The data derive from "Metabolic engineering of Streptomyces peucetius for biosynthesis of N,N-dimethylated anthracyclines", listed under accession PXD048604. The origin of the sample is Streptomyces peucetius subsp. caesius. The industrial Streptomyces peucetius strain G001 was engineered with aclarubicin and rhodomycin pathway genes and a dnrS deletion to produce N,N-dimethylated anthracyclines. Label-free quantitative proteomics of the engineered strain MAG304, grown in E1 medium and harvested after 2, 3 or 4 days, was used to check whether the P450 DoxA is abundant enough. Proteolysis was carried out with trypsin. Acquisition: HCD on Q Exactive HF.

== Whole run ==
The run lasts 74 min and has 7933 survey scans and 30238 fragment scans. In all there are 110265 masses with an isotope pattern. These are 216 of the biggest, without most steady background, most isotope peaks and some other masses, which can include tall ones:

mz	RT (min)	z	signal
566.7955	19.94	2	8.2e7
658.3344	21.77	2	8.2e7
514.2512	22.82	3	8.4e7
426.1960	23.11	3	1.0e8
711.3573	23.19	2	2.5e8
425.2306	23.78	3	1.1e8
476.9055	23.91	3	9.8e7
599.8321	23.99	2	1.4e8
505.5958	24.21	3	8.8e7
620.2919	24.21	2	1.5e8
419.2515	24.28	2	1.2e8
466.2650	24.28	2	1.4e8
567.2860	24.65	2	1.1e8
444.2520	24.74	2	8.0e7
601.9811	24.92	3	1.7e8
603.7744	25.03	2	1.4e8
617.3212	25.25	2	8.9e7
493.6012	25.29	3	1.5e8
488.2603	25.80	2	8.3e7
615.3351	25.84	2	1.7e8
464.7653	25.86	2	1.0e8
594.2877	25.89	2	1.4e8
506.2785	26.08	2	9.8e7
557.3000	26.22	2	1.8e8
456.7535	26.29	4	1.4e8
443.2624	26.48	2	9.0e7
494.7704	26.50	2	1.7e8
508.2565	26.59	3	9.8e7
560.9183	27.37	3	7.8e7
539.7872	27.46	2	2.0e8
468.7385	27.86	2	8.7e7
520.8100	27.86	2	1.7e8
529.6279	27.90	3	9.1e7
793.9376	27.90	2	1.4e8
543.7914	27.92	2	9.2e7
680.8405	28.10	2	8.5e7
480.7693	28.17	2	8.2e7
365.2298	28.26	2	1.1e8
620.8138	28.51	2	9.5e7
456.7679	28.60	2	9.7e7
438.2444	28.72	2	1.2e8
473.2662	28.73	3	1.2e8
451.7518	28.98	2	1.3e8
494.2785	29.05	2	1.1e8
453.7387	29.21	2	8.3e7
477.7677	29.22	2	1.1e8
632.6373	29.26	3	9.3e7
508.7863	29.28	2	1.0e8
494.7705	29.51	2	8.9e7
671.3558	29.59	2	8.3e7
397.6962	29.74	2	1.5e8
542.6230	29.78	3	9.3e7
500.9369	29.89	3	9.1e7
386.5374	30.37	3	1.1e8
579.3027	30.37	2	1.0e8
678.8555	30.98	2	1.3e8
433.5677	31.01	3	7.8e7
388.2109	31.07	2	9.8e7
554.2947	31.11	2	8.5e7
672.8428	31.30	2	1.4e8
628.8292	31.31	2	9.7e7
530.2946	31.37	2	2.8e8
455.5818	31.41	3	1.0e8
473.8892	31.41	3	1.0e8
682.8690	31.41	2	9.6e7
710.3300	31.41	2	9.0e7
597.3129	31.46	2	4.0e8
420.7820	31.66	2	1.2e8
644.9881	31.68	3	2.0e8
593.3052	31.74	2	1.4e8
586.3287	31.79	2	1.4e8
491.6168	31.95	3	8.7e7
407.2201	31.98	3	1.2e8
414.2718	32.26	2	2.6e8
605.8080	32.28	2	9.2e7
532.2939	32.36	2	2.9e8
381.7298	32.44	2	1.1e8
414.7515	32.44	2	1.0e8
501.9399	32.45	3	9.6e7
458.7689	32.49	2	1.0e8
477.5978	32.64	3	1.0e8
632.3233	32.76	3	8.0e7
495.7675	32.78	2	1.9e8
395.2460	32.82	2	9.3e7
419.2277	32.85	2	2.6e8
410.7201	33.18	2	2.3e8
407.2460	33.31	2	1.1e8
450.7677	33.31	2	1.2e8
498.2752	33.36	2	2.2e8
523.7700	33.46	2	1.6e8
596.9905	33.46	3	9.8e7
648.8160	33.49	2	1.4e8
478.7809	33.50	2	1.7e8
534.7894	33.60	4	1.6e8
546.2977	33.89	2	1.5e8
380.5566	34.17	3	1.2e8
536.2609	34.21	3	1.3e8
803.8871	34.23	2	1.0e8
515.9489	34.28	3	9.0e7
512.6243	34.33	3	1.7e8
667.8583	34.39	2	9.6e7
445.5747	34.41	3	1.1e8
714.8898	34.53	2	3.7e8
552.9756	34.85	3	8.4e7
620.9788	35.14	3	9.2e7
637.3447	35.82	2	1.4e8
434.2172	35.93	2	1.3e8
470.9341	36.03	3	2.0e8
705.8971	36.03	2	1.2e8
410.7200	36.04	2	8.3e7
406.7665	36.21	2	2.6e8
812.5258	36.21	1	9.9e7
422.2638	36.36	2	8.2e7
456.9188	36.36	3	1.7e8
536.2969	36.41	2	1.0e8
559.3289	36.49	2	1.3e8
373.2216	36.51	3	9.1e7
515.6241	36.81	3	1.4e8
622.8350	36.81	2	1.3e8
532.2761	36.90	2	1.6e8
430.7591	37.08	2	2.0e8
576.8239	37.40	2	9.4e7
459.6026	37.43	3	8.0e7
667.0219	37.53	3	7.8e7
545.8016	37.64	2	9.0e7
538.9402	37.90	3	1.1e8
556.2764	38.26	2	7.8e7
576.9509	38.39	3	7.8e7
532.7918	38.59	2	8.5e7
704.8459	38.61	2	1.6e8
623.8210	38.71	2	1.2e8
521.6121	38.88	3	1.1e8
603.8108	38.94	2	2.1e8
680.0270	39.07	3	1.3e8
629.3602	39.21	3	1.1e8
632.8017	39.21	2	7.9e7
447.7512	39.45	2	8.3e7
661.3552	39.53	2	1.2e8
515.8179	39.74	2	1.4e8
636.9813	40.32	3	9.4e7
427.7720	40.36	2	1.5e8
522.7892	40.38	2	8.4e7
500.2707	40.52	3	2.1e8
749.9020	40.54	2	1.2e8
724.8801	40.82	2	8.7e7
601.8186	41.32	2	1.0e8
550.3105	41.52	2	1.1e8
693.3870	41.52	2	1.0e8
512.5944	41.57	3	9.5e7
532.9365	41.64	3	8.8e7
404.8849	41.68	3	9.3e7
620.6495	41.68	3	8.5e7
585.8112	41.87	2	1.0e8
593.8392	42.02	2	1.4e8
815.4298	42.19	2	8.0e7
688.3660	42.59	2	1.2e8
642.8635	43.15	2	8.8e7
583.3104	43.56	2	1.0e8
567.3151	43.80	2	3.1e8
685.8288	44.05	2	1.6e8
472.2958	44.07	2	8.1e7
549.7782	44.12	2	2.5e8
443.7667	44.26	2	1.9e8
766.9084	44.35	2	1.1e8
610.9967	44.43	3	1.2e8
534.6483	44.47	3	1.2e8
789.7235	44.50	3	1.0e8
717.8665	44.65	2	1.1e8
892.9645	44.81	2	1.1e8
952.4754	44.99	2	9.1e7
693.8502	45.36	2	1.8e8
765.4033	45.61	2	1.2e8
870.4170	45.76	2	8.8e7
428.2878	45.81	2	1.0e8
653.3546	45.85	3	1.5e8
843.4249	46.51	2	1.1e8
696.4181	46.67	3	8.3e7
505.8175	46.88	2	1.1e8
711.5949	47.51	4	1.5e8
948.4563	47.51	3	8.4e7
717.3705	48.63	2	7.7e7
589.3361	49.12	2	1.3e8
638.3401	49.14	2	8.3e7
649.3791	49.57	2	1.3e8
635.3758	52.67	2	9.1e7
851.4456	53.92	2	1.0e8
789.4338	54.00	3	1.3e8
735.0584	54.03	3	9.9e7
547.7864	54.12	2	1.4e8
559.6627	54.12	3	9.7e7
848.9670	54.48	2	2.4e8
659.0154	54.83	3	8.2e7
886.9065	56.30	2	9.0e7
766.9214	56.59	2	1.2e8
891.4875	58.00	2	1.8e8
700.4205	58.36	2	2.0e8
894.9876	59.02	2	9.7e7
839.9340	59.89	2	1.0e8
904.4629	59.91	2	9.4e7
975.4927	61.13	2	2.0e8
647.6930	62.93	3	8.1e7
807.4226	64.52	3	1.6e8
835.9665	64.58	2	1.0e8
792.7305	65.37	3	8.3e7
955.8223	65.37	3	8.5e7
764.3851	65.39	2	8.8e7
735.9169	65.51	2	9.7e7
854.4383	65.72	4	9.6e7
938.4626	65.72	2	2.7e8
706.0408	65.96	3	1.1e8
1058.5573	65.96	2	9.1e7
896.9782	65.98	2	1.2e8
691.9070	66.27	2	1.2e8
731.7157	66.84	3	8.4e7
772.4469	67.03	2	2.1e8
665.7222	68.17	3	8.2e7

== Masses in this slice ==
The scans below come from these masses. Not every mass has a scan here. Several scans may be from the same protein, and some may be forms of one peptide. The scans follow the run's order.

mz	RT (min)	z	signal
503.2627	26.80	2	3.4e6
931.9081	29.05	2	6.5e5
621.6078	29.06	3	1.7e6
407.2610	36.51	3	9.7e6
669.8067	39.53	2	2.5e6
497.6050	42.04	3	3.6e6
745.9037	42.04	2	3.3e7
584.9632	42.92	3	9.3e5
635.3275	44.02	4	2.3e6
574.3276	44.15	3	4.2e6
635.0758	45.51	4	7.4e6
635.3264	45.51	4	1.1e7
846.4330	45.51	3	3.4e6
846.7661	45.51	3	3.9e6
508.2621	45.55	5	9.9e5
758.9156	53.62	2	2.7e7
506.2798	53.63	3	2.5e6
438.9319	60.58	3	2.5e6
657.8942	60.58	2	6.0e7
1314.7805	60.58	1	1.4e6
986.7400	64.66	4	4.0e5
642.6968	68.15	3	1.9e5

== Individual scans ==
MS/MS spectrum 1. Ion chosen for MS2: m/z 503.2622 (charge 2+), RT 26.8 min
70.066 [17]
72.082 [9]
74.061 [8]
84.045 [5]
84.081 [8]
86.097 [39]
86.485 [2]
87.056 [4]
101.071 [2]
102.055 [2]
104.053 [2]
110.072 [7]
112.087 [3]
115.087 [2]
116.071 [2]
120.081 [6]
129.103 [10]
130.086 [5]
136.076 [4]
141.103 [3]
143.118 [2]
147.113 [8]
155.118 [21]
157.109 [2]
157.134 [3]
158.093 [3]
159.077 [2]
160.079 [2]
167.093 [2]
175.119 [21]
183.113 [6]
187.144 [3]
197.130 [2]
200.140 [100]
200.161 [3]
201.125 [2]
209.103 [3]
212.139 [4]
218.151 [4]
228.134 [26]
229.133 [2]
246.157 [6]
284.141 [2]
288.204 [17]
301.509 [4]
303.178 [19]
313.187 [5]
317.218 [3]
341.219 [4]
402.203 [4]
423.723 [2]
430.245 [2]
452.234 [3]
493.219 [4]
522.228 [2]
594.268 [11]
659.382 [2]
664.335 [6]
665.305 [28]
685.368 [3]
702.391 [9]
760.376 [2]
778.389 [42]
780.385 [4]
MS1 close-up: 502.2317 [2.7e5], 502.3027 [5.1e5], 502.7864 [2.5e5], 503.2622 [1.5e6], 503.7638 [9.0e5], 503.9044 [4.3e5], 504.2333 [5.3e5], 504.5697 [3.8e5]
Peak labels: 175.119 y1; 246.157 y2; 493.219 y4; 594.268 y5; 665.305 y6; 778.389 y7; 228.134 b2; 341.219 b3; 157.109 y1-H2O; 158.093 y1-NH3; 229.133 y2-NH3; 87.056 a1; 200.140 a2; 159.077 int. SA; 74.061 immonium T; 86.097 immonium L/I; 112.087 immonium R-NH3
Assignment: (cam)-GILATC(cam)SAR 0.65
Source protein: a variant or close relative of N-acetyl-gamma-glutamyl-phosphate reductase (argC, A0ABY6I2N1), if the peptide is right

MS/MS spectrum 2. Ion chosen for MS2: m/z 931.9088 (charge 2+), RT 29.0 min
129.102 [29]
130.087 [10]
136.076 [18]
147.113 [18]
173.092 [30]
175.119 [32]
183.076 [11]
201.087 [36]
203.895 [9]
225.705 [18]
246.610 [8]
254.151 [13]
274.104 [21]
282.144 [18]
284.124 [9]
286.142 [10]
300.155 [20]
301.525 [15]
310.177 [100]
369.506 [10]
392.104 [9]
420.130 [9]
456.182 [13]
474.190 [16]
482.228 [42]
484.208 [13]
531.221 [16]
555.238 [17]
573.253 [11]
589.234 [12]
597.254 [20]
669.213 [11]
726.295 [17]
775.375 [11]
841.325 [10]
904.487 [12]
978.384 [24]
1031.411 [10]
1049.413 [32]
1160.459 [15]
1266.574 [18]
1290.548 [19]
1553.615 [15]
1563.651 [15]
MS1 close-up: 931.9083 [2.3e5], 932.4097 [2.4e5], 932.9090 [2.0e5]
Peak labels: 147.113 y1; 310.177 y2; 482.228 y4; 597.254 y5; 726.295 y6; 841.325 y7; 978.384 y8; 1049.413 y9; 589.234 y10++; 1290.548 y11; 1563.651 y14; 201.087 b2; 300.155 b3; 573.253 b6; 1266.574 b12; 1553.615 b15; 129.102 y1-H2O; 130.087 y1-NH3; 1031.411 y9-H2O; 1160.459 y10-NH3; 183.076 b2-H2O; 282.144 b3-H2O; 484.208 b5-H2O; 555.238 b6-H2O; 173.092 a2; 274.104 int. SDA; 136.076 immonium Y
Assignment: EAVSDALQAHDEN(deam)GDYK 0.99

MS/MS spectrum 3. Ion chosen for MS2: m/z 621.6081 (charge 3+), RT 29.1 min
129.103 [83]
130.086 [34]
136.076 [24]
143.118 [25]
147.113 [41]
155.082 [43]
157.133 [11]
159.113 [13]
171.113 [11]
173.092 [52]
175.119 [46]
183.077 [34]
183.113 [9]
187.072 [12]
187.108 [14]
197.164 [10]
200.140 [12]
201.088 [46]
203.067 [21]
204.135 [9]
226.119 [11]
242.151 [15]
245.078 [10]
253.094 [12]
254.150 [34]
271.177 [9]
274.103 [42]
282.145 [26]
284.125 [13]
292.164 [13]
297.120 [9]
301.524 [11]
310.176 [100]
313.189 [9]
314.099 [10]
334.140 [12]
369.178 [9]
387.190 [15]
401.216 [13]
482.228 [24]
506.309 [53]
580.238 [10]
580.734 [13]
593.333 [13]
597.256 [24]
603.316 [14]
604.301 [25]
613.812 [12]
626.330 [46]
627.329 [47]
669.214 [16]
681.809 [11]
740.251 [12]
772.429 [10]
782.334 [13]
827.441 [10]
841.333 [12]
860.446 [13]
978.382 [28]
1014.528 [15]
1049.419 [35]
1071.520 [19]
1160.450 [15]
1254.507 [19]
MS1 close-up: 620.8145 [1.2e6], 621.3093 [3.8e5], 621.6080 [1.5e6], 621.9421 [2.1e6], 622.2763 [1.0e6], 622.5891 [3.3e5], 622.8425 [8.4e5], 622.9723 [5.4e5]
Same neutral mass as scan 2, in a different charge state and at about the same time. Recurring here: scan 2's b2, y1, y2, y4, y5, y7, y8 and y9.
Peak labels: 147.113 y1; 310.176 y2; 482.228 y4; 597.256 y5; 841.333 y7; 978.382 y8; 1049.419 y9; 782.334 y14++; 201.088 b2; 387.190 b4; 129.103 y1-H2O; 130.086 y1-NH3; 292.164 y2-H2O; 1160.450 y10-NH3; 580.238 y10-H2O++; 580.734 y10-NH3++; 183.077 b2-H2O; 282.145 b3-H2O; 369.178 b4-H2O; 173.092 a2; 274.103 int. SDA; 313.189 int. ALQ; 136.076 immonium Y
Assignment: EAVSDALQAHDEN(deam)GDYK 0.98

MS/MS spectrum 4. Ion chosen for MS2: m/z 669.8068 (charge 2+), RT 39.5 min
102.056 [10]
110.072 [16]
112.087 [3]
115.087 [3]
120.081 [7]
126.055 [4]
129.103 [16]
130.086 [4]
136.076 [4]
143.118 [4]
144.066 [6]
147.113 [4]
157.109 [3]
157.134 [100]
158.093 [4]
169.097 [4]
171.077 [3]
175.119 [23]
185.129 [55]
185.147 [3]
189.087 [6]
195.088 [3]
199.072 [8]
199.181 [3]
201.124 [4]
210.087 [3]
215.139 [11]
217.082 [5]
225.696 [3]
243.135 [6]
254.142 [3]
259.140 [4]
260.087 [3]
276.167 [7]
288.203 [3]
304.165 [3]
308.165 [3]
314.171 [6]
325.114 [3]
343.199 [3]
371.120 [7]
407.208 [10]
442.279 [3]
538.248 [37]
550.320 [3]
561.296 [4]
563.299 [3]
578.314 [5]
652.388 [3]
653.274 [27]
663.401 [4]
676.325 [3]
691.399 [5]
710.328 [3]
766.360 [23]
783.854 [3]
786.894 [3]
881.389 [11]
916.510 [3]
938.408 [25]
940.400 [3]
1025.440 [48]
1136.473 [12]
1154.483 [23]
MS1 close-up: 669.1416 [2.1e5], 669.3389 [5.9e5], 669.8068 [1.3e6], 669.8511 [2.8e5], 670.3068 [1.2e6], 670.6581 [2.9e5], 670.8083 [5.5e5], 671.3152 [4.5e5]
Peak labels: 175.119 y1; 276.167 y2; 407.208 y3; 538.248 y4; 653.274 y5; 766.360 y6; 881.389 y7; 938.408 y8; 1025.440 y9; 1154.483 y10; 185.129 b2; 314.171 b3; 157.109 y1-H2O; 158.093 y1-NH3; 259.140 y2-NH3; 1136.473 y10-H2O; 157.134 a2; 189.087 int. ES-CO; 199.072 int. ES-H2O; 215.139 int. LE-CO; 217.082 int. ES; 243.135 int. LE; 260.087 int. SGD; 102.056 immonium E; 112.087 immonium R-NH3
Assignment: ALESGDIDMMTR 0.99

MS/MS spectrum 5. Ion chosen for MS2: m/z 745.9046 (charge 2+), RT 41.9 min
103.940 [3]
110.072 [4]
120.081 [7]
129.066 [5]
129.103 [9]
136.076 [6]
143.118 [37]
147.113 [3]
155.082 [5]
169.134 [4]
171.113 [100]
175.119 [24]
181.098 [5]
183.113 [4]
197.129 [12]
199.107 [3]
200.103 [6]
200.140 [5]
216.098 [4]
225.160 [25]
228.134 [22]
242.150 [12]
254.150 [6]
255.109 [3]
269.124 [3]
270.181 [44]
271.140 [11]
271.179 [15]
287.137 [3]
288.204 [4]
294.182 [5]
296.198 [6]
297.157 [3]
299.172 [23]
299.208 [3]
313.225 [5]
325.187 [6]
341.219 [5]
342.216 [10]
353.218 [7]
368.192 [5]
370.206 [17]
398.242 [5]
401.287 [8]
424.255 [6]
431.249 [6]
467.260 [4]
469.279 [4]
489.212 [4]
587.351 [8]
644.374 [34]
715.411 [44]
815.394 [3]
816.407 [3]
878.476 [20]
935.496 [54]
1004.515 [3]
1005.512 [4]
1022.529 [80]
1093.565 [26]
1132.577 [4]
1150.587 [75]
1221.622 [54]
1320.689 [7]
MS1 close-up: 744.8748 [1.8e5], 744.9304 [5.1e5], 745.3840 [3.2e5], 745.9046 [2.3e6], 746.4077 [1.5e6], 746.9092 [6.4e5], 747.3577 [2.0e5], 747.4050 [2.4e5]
Peak labels: 175.119 y1; 288.204 y2; 401.287 y3; 587.351 y5; 644.374 y6; 715.411 y7; 878.476 y8; 935.496 y9; 1022.529 y10; 1093.565 y11; 1150.587 y12; 1221.622 y13; 1320.689 y14; 171.113 b2; 270.181 b3; 341.219 b4; 398.242 b5; 469.279 b6; 271.179 y2-NH3; 1004.515 y10-H2O; 1132.577 y12-H2O; 143.118 a2; 313.225 a4; 129.066 int. AG; 200.103 int. AGA; 216.098 int. GAS; 228.134 int. VAG; 242.150 int. AVA; 287.137 int. AGAS; 299.172 int. AVAG; 136.076 immonium Y
Assignment: VAVAGASGYAGGELLR 0.85 / VAVAGASGYAGGEILR 0.15
Mass alone cannot separate the I and L versions.
Source protein: N-acetyl-gamma-glutamyl-phosphate reductase (argC, A0ABY6I2N1)

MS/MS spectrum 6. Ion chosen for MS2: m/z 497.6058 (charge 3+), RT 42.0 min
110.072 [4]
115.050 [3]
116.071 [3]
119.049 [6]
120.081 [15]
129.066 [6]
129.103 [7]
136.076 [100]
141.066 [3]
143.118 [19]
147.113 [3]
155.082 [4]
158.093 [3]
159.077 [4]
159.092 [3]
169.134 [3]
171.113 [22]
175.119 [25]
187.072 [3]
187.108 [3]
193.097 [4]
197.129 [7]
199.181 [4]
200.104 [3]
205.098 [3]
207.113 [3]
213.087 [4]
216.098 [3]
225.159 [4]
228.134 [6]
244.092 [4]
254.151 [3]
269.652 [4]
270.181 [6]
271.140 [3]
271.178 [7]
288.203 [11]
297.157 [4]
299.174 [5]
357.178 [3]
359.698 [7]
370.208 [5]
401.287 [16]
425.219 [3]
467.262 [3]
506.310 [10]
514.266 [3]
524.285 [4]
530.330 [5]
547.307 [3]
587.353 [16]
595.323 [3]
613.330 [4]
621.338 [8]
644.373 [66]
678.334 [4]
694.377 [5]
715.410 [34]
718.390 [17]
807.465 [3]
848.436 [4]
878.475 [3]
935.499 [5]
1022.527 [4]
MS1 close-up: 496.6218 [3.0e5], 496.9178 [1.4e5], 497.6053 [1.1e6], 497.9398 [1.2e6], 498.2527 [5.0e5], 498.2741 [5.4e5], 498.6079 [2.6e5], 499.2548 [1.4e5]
The same neutral mass as scan 5, in a different charge state and at about the same time. Shared peaks include that scan's y2, y3, y5, y6, y7, y8, y9 and y10.
Peak labels: 175.119 y1; 288.203 y2; 401.287 y3; 530.330 y4; 587.353 y5; 644.373 y6; 715.410 y7; 878.475 y8; 935.499 y9; 1022.527 y10; 171.113 b2; 270.181 b3; 613.330 b8; 158.093 y1-NH3; 271.178 y2-NH3; 595.323 b8-H2O; 143.118 a2; 115.050 int. GG; 129.066 int. AG; 141.066 int. AS-H2O; 159.077 int. AS; 187.072 int. GE; 200.104 int. AGA; 216.098 int. GAS; 228.134 int. VAG; 244.092 int. GGE; 299.174 int. AVAG; 357.178 int. GGEL; 136.076 immonium Y
Assignment: VAVAGASGYAGGELLR 0.85 / VAVAGASGYAGGEILR 0.15
Mass alone cannot separate the I and L versions.
Source protein: N-acetyl-gamma-glutamyl-phosphate reductase (argC, A0ABY6I2N1)

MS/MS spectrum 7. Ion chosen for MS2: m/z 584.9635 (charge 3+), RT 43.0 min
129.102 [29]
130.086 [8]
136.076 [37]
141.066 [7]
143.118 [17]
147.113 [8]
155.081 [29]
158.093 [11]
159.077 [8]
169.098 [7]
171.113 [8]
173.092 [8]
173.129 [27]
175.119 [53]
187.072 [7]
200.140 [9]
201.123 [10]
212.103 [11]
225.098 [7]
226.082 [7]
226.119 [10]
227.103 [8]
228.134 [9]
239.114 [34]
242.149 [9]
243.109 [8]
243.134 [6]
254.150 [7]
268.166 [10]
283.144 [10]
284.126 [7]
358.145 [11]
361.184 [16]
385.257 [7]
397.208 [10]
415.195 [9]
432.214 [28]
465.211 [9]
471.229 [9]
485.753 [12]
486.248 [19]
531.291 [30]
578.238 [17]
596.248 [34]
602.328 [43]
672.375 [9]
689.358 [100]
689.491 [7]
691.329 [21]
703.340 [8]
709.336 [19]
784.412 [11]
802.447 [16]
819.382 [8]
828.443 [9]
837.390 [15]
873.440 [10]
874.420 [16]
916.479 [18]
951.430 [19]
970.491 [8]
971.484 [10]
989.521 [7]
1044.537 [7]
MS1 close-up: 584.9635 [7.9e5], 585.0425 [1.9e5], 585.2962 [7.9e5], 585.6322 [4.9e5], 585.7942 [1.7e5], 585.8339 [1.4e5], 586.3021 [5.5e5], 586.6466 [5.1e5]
Peak labels: 175.119 y1; 361.184 y3; 432.214 y4; 531.291 y5; 602.328 y6; 689.358 y7; 802.447 y8; 916.479 y9; 1044.537 y10; 239.114 b2; 465.211 b4; 596.248 b5; 709.336 b6; 837.390 b7; 951.430 b8; 158.093 y1-NH3; 415.195 y4-NH3; 578.238 b5-H2O; 691.329 b6-H2O; 819.382 b7-H2O; 141.066 int. SA-H2O; 143.118 int. AV-CO; 159.077 int. SA; 171.113 int. AV; 173.129 int. LS-CO; 187.072 int. GE; 200.140 int. NL-CO; 201.123 int. LS; 227.103 int. PE; 228.134 int. NL; 242.149 int. IQ; 243.109 int. QN; 358.145 int. PEM; 471.229 int. PEMI
Assignment: HTPEMIQNLSAVAGER 0.99
Source protein: N-acetyl-gamma-glutamyl-phosphate reductase (argC, A0ABY6I2N1)

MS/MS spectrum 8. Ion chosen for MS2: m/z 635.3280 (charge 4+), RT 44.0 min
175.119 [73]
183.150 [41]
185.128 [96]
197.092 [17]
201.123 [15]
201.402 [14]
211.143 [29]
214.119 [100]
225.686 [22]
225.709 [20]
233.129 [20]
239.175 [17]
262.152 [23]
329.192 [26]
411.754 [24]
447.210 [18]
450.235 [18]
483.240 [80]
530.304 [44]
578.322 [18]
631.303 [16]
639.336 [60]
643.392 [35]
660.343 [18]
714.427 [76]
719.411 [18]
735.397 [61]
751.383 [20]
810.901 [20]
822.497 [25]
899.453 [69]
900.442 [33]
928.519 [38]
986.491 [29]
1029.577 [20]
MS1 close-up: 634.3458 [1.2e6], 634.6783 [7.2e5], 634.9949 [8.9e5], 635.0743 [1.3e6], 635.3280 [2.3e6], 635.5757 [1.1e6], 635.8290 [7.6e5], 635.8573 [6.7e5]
Peak labels: 175.119 y1; 483.240 y5; 639.336 y7; 899.453 y9; 450.235 y9++; 986.491 y10; 631.303 y13++; 185.128 b2; 530.304 b5-NH3; 643.392 b6-NH3; 1029.577 b10-NH3; 810.901 b16-H2O++; 214.119 int. GVG
Assignment: ALKPHLLGSEVMGSMSPYGVGGGHR selected as M+1 0.90
Source protein: N-acetyl-gamma-glutamyl-phosphate reductase (argC, A0ABY6I2N1)

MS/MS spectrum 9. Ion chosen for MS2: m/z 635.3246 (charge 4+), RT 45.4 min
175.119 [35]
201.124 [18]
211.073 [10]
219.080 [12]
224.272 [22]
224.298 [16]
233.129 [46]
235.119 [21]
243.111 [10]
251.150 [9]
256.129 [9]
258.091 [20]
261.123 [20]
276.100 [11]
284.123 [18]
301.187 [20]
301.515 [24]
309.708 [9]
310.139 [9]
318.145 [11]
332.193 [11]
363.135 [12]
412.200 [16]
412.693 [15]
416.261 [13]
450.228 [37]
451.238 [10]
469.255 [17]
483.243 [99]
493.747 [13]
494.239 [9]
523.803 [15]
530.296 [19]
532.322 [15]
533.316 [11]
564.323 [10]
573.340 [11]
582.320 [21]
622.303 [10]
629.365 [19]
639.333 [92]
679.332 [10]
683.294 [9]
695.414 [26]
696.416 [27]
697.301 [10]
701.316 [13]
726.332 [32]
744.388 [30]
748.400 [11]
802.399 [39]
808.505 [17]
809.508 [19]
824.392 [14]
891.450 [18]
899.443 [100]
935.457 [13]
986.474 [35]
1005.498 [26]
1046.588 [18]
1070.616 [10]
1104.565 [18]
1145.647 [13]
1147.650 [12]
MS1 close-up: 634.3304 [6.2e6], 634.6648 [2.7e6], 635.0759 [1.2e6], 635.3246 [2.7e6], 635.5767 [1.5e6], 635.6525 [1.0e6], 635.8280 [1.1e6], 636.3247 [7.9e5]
Peak labels: 175.119 y1; 483.243 y5; 582.320 y6; 639.333 y7; 802.399 y8; 899.443 y9; 450.228 y9++; 986.474 y10; 493.747 y10++; 1046.588 b10; 523.803 b10++; 1145.647 b11; 573.340 b11++; 622.303 y7-NH3; 564.323 b11-H2O++; 1104.565 b23-H2O++; 219.080 int. SM; 233.129 int. PY-CO; 235.119 int. PH; 251.150 int. HL; 258.091 int. MGS-H2O; 261.123 int. PY; 276.100 int. MGS; 318.145 int. PYG; 363.135 int. GSMS
Assignment: ALKPHLLGSEVMGSMSPYGVGGGHR selected as M+1 0.90
Source protein: N-acetyl-gamma-glutamyl-phosphate reductase (argC, A0ABY6I2N1)

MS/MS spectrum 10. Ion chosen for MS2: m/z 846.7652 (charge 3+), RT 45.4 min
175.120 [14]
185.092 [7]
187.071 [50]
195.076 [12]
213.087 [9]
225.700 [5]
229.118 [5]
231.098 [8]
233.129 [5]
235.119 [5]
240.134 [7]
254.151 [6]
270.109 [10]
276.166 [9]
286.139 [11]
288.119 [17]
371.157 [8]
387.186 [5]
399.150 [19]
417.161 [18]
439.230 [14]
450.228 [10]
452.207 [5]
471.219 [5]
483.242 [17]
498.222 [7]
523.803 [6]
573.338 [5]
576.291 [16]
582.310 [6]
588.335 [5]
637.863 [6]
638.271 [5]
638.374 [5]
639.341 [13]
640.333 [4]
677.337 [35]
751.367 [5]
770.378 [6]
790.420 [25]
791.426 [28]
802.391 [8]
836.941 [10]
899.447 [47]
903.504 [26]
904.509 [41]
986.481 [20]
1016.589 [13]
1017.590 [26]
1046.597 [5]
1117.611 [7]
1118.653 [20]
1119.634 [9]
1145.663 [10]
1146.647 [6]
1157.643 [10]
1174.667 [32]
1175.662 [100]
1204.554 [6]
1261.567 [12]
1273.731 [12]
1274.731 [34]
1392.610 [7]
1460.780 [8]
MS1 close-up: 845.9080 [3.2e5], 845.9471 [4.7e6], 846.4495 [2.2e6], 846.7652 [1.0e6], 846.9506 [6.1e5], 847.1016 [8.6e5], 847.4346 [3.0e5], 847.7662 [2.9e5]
Peak labels: 175.120 y1; 483.242 y5; 582.310 y6; 639.341 y7; 802.391 y8; 899.447 y9; 450.228 y9++; 986.481 y10; 1204.554 y12; 1261.567 y13; 1392.610 y14; 1046.597 b10; 523.803 b10++; 1145.663 b11; 573.338 b11++; 387.186 int. LGSE
Assignment: ALKPHLLGSEVMGSMSPYGVGGGHR selected as M+1 0.90
Source protein: N-acetyl-gamma-glutamyl-phosphate reductase (argC, A0ABY6I2N1)

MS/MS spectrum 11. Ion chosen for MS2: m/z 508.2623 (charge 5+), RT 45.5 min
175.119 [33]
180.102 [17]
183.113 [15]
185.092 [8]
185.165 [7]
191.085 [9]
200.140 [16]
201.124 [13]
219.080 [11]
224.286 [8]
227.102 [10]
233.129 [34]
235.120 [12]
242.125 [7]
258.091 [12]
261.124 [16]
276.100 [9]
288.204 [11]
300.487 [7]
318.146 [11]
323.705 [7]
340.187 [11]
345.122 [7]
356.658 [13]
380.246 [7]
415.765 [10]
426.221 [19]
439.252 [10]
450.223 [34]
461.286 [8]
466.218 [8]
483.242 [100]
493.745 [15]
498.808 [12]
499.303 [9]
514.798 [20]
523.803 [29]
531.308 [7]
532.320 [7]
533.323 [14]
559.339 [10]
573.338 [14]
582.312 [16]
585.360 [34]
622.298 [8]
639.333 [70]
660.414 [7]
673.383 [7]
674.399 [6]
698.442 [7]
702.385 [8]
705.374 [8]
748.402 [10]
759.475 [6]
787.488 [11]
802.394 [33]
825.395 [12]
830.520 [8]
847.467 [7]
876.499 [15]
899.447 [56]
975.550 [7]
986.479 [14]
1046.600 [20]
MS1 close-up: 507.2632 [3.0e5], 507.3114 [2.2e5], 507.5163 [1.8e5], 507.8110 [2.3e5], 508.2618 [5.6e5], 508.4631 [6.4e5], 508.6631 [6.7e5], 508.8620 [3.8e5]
Peak labels: 175.119 y1; 426.221 y4; 483.242 y5; 242.125 y5++; 582.312 y6; 639.333 y7; 802.394 y8; 899.447 y9; 450.223 y9++; 300.487 y9+++; 986.479 y10; 493.745 y10++; 660.414 b6; 830.520 b8; 415.765 b8++; 1046.600 b10; 523.803 b10++; 573.338 b11++; 466.218 y5-NH3; 514.798 b10-H2O++; 185.092 int. SP; 191.085 int. SM-CO; 219.080 int. SM; 233.129 int. PY-CO; 235.120 int. PH; 258.091 int. MGS-H2O; 261.124 int. PY; 276.100 int. MGS; 318.146 int. PYG; 461.286 int. PHLL
Assignment: ALKPHLLGSEVMGSMSPYGVGGGHR 0.99
Source protein: N-acetyl-gamma-glutamyl-phosphate reductase (argC, A0ABY6I2N1)

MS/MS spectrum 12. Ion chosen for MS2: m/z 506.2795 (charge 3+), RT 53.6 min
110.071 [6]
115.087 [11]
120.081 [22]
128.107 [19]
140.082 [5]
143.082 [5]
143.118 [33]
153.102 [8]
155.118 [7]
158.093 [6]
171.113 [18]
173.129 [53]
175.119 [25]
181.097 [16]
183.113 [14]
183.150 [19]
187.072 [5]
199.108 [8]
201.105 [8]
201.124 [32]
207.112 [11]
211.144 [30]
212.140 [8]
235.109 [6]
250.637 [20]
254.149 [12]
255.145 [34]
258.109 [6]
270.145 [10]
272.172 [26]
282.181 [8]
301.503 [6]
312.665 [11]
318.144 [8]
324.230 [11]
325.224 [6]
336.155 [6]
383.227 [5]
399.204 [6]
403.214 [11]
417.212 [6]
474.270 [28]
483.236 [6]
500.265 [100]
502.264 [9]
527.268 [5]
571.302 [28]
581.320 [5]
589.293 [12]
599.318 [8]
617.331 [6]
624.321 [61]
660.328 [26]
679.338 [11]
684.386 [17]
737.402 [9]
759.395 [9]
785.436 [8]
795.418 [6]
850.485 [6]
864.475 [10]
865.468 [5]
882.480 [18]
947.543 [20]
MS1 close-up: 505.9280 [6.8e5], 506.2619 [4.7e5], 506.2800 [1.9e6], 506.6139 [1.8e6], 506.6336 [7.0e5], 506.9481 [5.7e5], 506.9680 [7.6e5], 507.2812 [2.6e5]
Peak labels: 175.119 y1; 272.172 y2; 403.214 y3; 500.265 y4; 250.637 y4++; 571.302 y5; 684.386 y6; 785.436 y7; 882.480 y8; 201.124 b2; 158.093 y1-NH3; 255.145 y2-NH3; 483.236 y4-NH3; 864.475 y8-H2O; 865.468 y8-NH3; 183.113 b2-H2O; 282.181 b3-H2O; 617.331 b6-H2O; 173.129 a2; 181.097 int. TP-H2O; 199.108 int. TP; 207.112 int. SF-CO; 235.109 int. SF; 318.144 int. SFT-H2O; 336.155 int. SFT; 383.227 int. PTLA; 120.081 immonium F
Assignment: VTVSFTPTLAPMPR 0.99
Source protein: N-acetyl-gamma-glutamyl-phosphate reductase (argC, A0ABY6I2N1)
Probably co-isolated: GLTVSLPLLPGHGTR [z=3] - 171.113 b2; 527.268 y5; 624.321 y6; 737.402 y7; 850.485 y8; 947.543 y9

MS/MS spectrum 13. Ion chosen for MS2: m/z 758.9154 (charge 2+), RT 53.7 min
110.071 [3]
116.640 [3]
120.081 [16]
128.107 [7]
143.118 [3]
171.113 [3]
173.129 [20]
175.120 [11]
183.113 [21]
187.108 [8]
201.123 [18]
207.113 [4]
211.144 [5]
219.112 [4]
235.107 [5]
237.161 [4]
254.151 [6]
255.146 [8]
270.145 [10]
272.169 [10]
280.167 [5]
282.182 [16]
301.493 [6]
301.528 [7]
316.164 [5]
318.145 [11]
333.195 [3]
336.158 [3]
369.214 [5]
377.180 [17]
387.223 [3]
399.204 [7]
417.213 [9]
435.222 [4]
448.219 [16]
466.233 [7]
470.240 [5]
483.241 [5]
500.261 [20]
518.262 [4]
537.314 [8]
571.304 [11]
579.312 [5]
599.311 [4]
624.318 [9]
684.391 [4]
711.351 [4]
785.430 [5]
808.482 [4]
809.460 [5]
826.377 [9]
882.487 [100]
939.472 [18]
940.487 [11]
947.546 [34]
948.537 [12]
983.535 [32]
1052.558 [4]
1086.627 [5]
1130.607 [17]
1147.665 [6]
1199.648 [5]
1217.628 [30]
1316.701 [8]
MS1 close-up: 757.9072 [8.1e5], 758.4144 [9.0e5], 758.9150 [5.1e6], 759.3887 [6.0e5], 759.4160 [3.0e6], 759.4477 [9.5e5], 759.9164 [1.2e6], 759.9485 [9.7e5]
The same neutral mass as scan 12, in a different charge state and at about the same time. The peaks in common include that scan's b2, y1, y2, y4, y5, y6, y7 and y8.
Peak labels: 175.120 y1; 272.169 y2; 500.261 y4; 571.304 y5; 684.391 y6; 785.430 y7; 882.487 y8; 983.535 y9; 1130.607 y10; 1217.628 y11; 1316.701 y12; 201.123 b2; 387.223 b4; 255.146 y2-NH3; 483.241 y4-NH3; 183.113 b2-H2O; 282.182 b3-H2O; 369.214 b4-H2O; 173.129 a2; 187.108 int. VS; 207.113 int. SF-CO; 235.107 int. SF; 318.145 int. SFT-H2O; 336.158 int. SFT; 435.222 int. TVSF; 120.081 immonium F
Assignment: VTVSFTPTLAPMPR 0.99
Source protein: N-acetyl-gamma-glutamyl-phosphate reductase (argC, A0ABY6I2N1)

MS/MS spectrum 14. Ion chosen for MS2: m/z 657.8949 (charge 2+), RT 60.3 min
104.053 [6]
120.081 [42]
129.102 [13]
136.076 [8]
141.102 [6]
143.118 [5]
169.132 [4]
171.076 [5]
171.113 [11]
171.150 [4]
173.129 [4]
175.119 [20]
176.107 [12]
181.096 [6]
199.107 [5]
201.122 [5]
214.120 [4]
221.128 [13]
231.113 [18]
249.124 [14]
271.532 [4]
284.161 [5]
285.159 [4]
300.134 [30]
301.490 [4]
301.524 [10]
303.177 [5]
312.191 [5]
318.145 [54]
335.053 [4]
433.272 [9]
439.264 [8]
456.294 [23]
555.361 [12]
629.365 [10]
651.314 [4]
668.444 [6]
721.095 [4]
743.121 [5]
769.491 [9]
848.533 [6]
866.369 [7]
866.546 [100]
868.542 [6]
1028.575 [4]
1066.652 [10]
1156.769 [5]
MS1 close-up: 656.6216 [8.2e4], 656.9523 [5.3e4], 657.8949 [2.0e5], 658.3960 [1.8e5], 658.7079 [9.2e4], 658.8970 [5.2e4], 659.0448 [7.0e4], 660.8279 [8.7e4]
Peak labels: 175.119 y1; 456.294 y4; 555.361 y5; 668.444 y6; 769.491 y7; 866.546 y8; 1066.652 y10; 249.124 b2; 439.264 y4-NH3; 848.533 y8-H2O; 231.113 b2-H2O; 318.145 b3-H2O; 221.128 a2; 171.113 int. PT-CO; 173.129 int. SL-CO; 181.096 int. PT-H2O; 199.107 int. PT; 201.122 int. SL; 312.191 int. LPT; 120.081 immonium F
Assignment: FTSLPTLVPALR 0.99

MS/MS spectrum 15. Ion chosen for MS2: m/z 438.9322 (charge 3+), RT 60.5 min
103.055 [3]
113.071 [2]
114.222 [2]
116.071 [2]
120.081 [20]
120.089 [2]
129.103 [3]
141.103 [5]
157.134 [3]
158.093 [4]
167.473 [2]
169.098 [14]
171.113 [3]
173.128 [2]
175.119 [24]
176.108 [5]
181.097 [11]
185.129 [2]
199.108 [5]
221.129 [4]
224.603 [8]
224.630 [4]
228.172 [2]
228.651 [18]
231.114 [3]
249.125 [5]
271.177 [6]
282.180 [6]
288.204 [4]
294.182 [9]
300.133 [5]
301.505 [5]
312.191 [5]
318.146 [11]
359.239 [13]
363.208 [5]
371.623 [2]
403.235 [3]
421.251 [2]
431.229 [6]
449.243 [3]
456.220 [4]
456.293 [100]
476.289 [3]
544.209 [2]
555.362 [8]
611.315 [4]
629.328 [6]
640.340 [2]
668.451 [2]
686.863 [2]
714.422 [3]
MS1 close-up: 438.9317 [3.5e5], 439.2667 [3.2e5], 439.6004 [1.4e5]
The same neutral mass as scan 14, at another charge and at about the same time. Recurring here: that scan's b2, y1, y4, y5 and y6.
Peak labels: 175.119 y1; 288.204 y2; 359.239 y3; 456.293 y4; 228.651 y4++; 555.362 y5; 668.451 y6; 249.125 b2; 449.243 b4; 158.093 y1-NH3; 271.177 y2-NH3; 231.114 b2-H2O; 318.146 b3-H2O; 431.229 b4-H2O; 629.328 b6-H2O; 221.129 a2; 141.103 int. PA-CO; 157.134 int. AL-CO; 169.098 int. PA; 171.113 int. PT-CO; 181.097 int. PT-H2O; 185.129 int. AL; 199.108 int. PT; 282.180 int. PAL; 294.182 int. LPT-H2O; 312.191 int. LPT; 120.081 immonium F
Assignment: FTSLPTLVPALR 0.99

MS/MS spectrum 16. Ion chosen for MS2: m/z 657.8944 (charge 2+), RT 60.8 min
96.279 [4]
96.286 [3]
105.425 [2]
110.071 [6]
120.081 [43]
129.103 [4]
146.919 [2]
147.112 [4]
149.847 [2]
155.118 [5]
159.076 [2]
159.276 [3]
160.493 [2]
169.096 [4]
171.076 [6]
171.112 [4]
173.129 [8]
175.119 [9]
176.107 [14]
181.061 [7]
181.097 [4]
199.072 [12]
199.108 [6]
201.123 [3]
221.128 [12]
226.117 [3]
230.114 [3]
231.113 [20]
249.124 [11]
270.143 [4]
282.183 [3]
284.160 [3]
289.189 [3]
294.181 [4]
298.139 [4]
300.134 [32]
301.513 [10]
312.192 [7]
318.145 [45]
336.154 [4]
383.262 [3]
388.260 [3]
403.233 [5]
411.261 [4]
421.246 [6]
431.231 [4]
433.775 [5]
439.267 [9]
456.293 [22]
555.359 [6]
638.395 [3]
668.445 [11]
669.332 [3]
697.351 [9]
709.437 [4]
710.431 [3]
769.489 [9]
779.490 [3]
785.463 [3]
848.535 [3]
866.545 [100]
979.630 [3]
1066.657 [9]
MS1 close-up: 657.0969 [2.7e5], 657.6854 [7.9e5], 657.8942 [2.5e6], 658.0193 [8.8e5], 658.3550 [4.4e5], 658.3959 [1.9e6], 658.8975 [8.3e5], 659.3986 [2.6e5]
Same neutral mass as scan 15, at another charge and at about the same time. Shared peaks include scan 15's b2, y1, y4, y5 and y6.
Peak labels: 175.119 y1; 456.293 y4; 555.359 y5; 668.445 y6; 769.489 y7; 866.545 y8; 433.775 y8++; 979.630 y9; 1066.657 y10; 249.124 b2; 336.154 b3; 439.267 y4-NH3; 848.535 y8-H2O; 231.113 b2-H2O; 318.145 b3-H2O; 431.231 b4-H2O; 221.128 a2; 169.096 int. PA; 171.112 int. PT-CO; 173.129 int. SL-CO; 181.097 int. PT-H2O; 199.108 int. PT; 201.123 int. SL; 282.183 int. PAL; 294.181 int. LPT-H2O; 312.192 int. LPT; 411.261 int. PTLV; 120.081 immonium F
Assignment: FTSLPTLVPALR 0.99

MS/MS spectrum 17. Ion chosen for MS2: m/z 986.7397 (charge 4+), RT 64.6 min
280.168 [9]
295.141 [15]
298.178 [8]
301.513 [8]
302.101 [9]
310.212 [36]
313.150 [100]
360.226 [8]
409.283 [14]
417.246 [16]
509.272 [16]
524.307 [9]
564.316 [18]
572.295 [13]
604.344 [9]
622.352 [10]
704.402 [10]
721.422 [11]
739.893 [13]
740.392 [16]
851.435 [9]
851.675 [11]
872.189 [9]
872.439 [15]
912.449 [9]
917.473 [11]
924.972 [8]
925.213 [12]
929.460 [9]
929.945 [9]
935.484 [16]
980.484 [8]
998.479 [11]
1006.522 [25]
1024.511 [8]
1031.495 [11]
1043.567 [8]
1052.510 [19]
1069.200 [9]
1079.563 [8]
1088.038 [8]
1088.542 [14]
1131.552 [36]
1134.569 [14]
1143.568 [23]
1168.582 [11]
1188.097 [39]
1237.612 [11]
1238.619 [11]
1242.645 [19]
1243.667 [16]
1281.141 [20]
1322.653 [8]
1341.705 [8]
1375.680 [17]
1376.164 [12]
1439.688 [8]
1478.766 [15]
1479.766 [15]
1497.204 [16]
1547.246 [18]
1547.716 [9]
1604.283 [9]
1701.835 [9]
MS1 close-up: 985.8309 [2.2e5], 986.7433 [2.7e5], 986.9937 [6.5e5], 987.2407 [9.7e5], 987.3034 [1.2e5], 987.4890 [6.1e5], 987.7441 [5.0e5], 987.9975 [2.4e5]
Peak labels: 360.226 y4; 417.246 y5; 564.316 y6; 935.484 y9; 1006.522 y10; 1143.568 y11; 572.295 y11++; 1242.645 y12; 1341.705 y13; 1478.766 y14; 739.893 y14++; 980.484 y19++; 1052.510 y21++; 1088.038 y22++; 1131.552 y23++; 1188.097 y24++; 1237.612 y25++; 1281.141 y26++; 1439.688 y29++; 1497.204 y30++; 998.479 y30+++; 1031.495 y31+++; 1069.200 y32+++; 1134.569 y34+++; 1238.619 y37+++; 917.473 y9-H2O; 1088.542 b22-NH3++; 280.168 int. TPV-H2O; 295.141 int. PNT-H2O; 298.178 int. TPV; 302.101 int. DEG; 310.212 int. PVL; 313.150 int. PNT; 409.283 int. PVLV; 509.272 int. PNTPV; 524.307 int. PVLVD; 740.392 y14++ isotope; 1479.766 y14 isotope
Assignment: VMPNTPVLVDEGMSVISAGSHATGDHVVHAEEIFGGVGK 0.99

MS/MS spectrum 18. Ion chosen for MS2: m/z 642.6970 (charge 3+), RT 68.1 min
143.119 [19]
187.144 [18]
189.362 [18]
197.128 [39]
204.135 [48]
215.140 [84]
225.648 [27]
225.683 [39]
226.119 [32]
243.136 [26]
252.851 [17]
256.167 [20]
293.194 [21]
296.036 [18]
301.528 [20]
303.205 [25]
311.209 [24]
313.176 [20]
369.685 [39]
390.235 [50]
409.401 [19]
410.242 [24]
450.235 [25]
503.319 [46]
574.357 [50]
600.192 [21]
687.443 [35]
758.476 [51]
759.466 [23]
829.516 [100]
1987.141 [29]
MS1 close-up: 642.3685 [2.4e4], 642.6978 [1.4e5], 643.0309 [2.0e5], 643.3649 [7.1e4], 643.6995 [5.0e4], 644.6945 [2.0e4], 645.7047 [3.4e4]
Peak labels: 204.135 y2; 303.205 y3; 390.235 y4; 503.319 y5; 574.357 y6; 687.443 y7; 758.476 y8; 829.516 y9; 243.136 b2; 450.235 b5-H2O; 215.140 a2; 226.119 int. PAG; 256.167 int. AAL; 410.242 int. PAGLA
Assignment: ELPAGLAMNTVAALALSVGK 0.90

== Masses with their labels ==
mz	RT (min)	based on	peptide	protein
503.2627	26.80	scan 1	(cam)-GILATC(cam)SAR (uncertain)	a variant or close relative of argC, if the peptide is right
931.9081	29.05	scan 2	EAVSDALQAHDEN(deam)GDYK	-
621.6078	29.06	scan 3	EAVSDALQAHDEN(deam)GDYK	-
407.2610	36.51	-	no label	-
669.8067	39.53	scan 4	ALESGDIDMMTR	-
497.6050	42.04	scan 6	VAVAGASGYAGGELLR	argC
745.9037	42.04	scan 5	VAVAGASGYAGGELLR	argC
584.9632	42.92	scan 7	HTPEMIQNLSAVAGER	argC
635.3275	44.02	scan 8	ALKPHLLGSEVMGSMSPYGVGGGHR selected as M+1	argC
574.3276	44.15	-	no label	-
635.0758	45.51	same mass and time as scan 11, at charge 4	ALKPHLLGSEVMGSMSPYGVGGGHR	argC
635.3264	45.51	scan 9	ALKPHLLGSEVMGSMSPYGVGGGHR selected as M+1	argC
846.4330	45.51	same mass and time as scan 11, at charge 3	ALKPHLLGSEVMGSMSPYGVGGGHR	argC
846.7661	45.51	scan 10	ALKPHLLGSEVMGSMSPYGVGGGHR selected as M+1	argC
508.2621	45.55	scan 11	ALKPHLLGSEVMGSMSPYGVGGGHR	argC
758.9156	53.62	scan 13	VTVSFTPTLAPMPR	argC
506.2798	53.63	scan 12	VTVSFTPTLAPMPR	argC
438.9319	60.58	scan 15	FTSLPTLVPALR	-
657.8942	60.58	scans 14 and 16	FTSLPTLVPALR	-
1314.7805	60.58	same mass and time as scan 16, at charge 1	FTSLPTLVPALR	-
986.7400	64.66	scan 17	VMPNTPVLVDEGMSVISAGSHATGDHVVHAEEIFGGVGK	-
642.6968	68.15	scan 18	ELPAGLAMNTVAALALSVGK	-

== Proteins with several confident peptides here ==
- Scans 5, 6, 7, 8, 9, 10, 11, 12 and 13: 4 peptides of N-acetyl-gamma-glutamyl-phosphate reductase (argC, A0ABY6I2N1). These scans cover residues 5-20 and 182-236 of its 342 residues. Scan 1 may belong here too.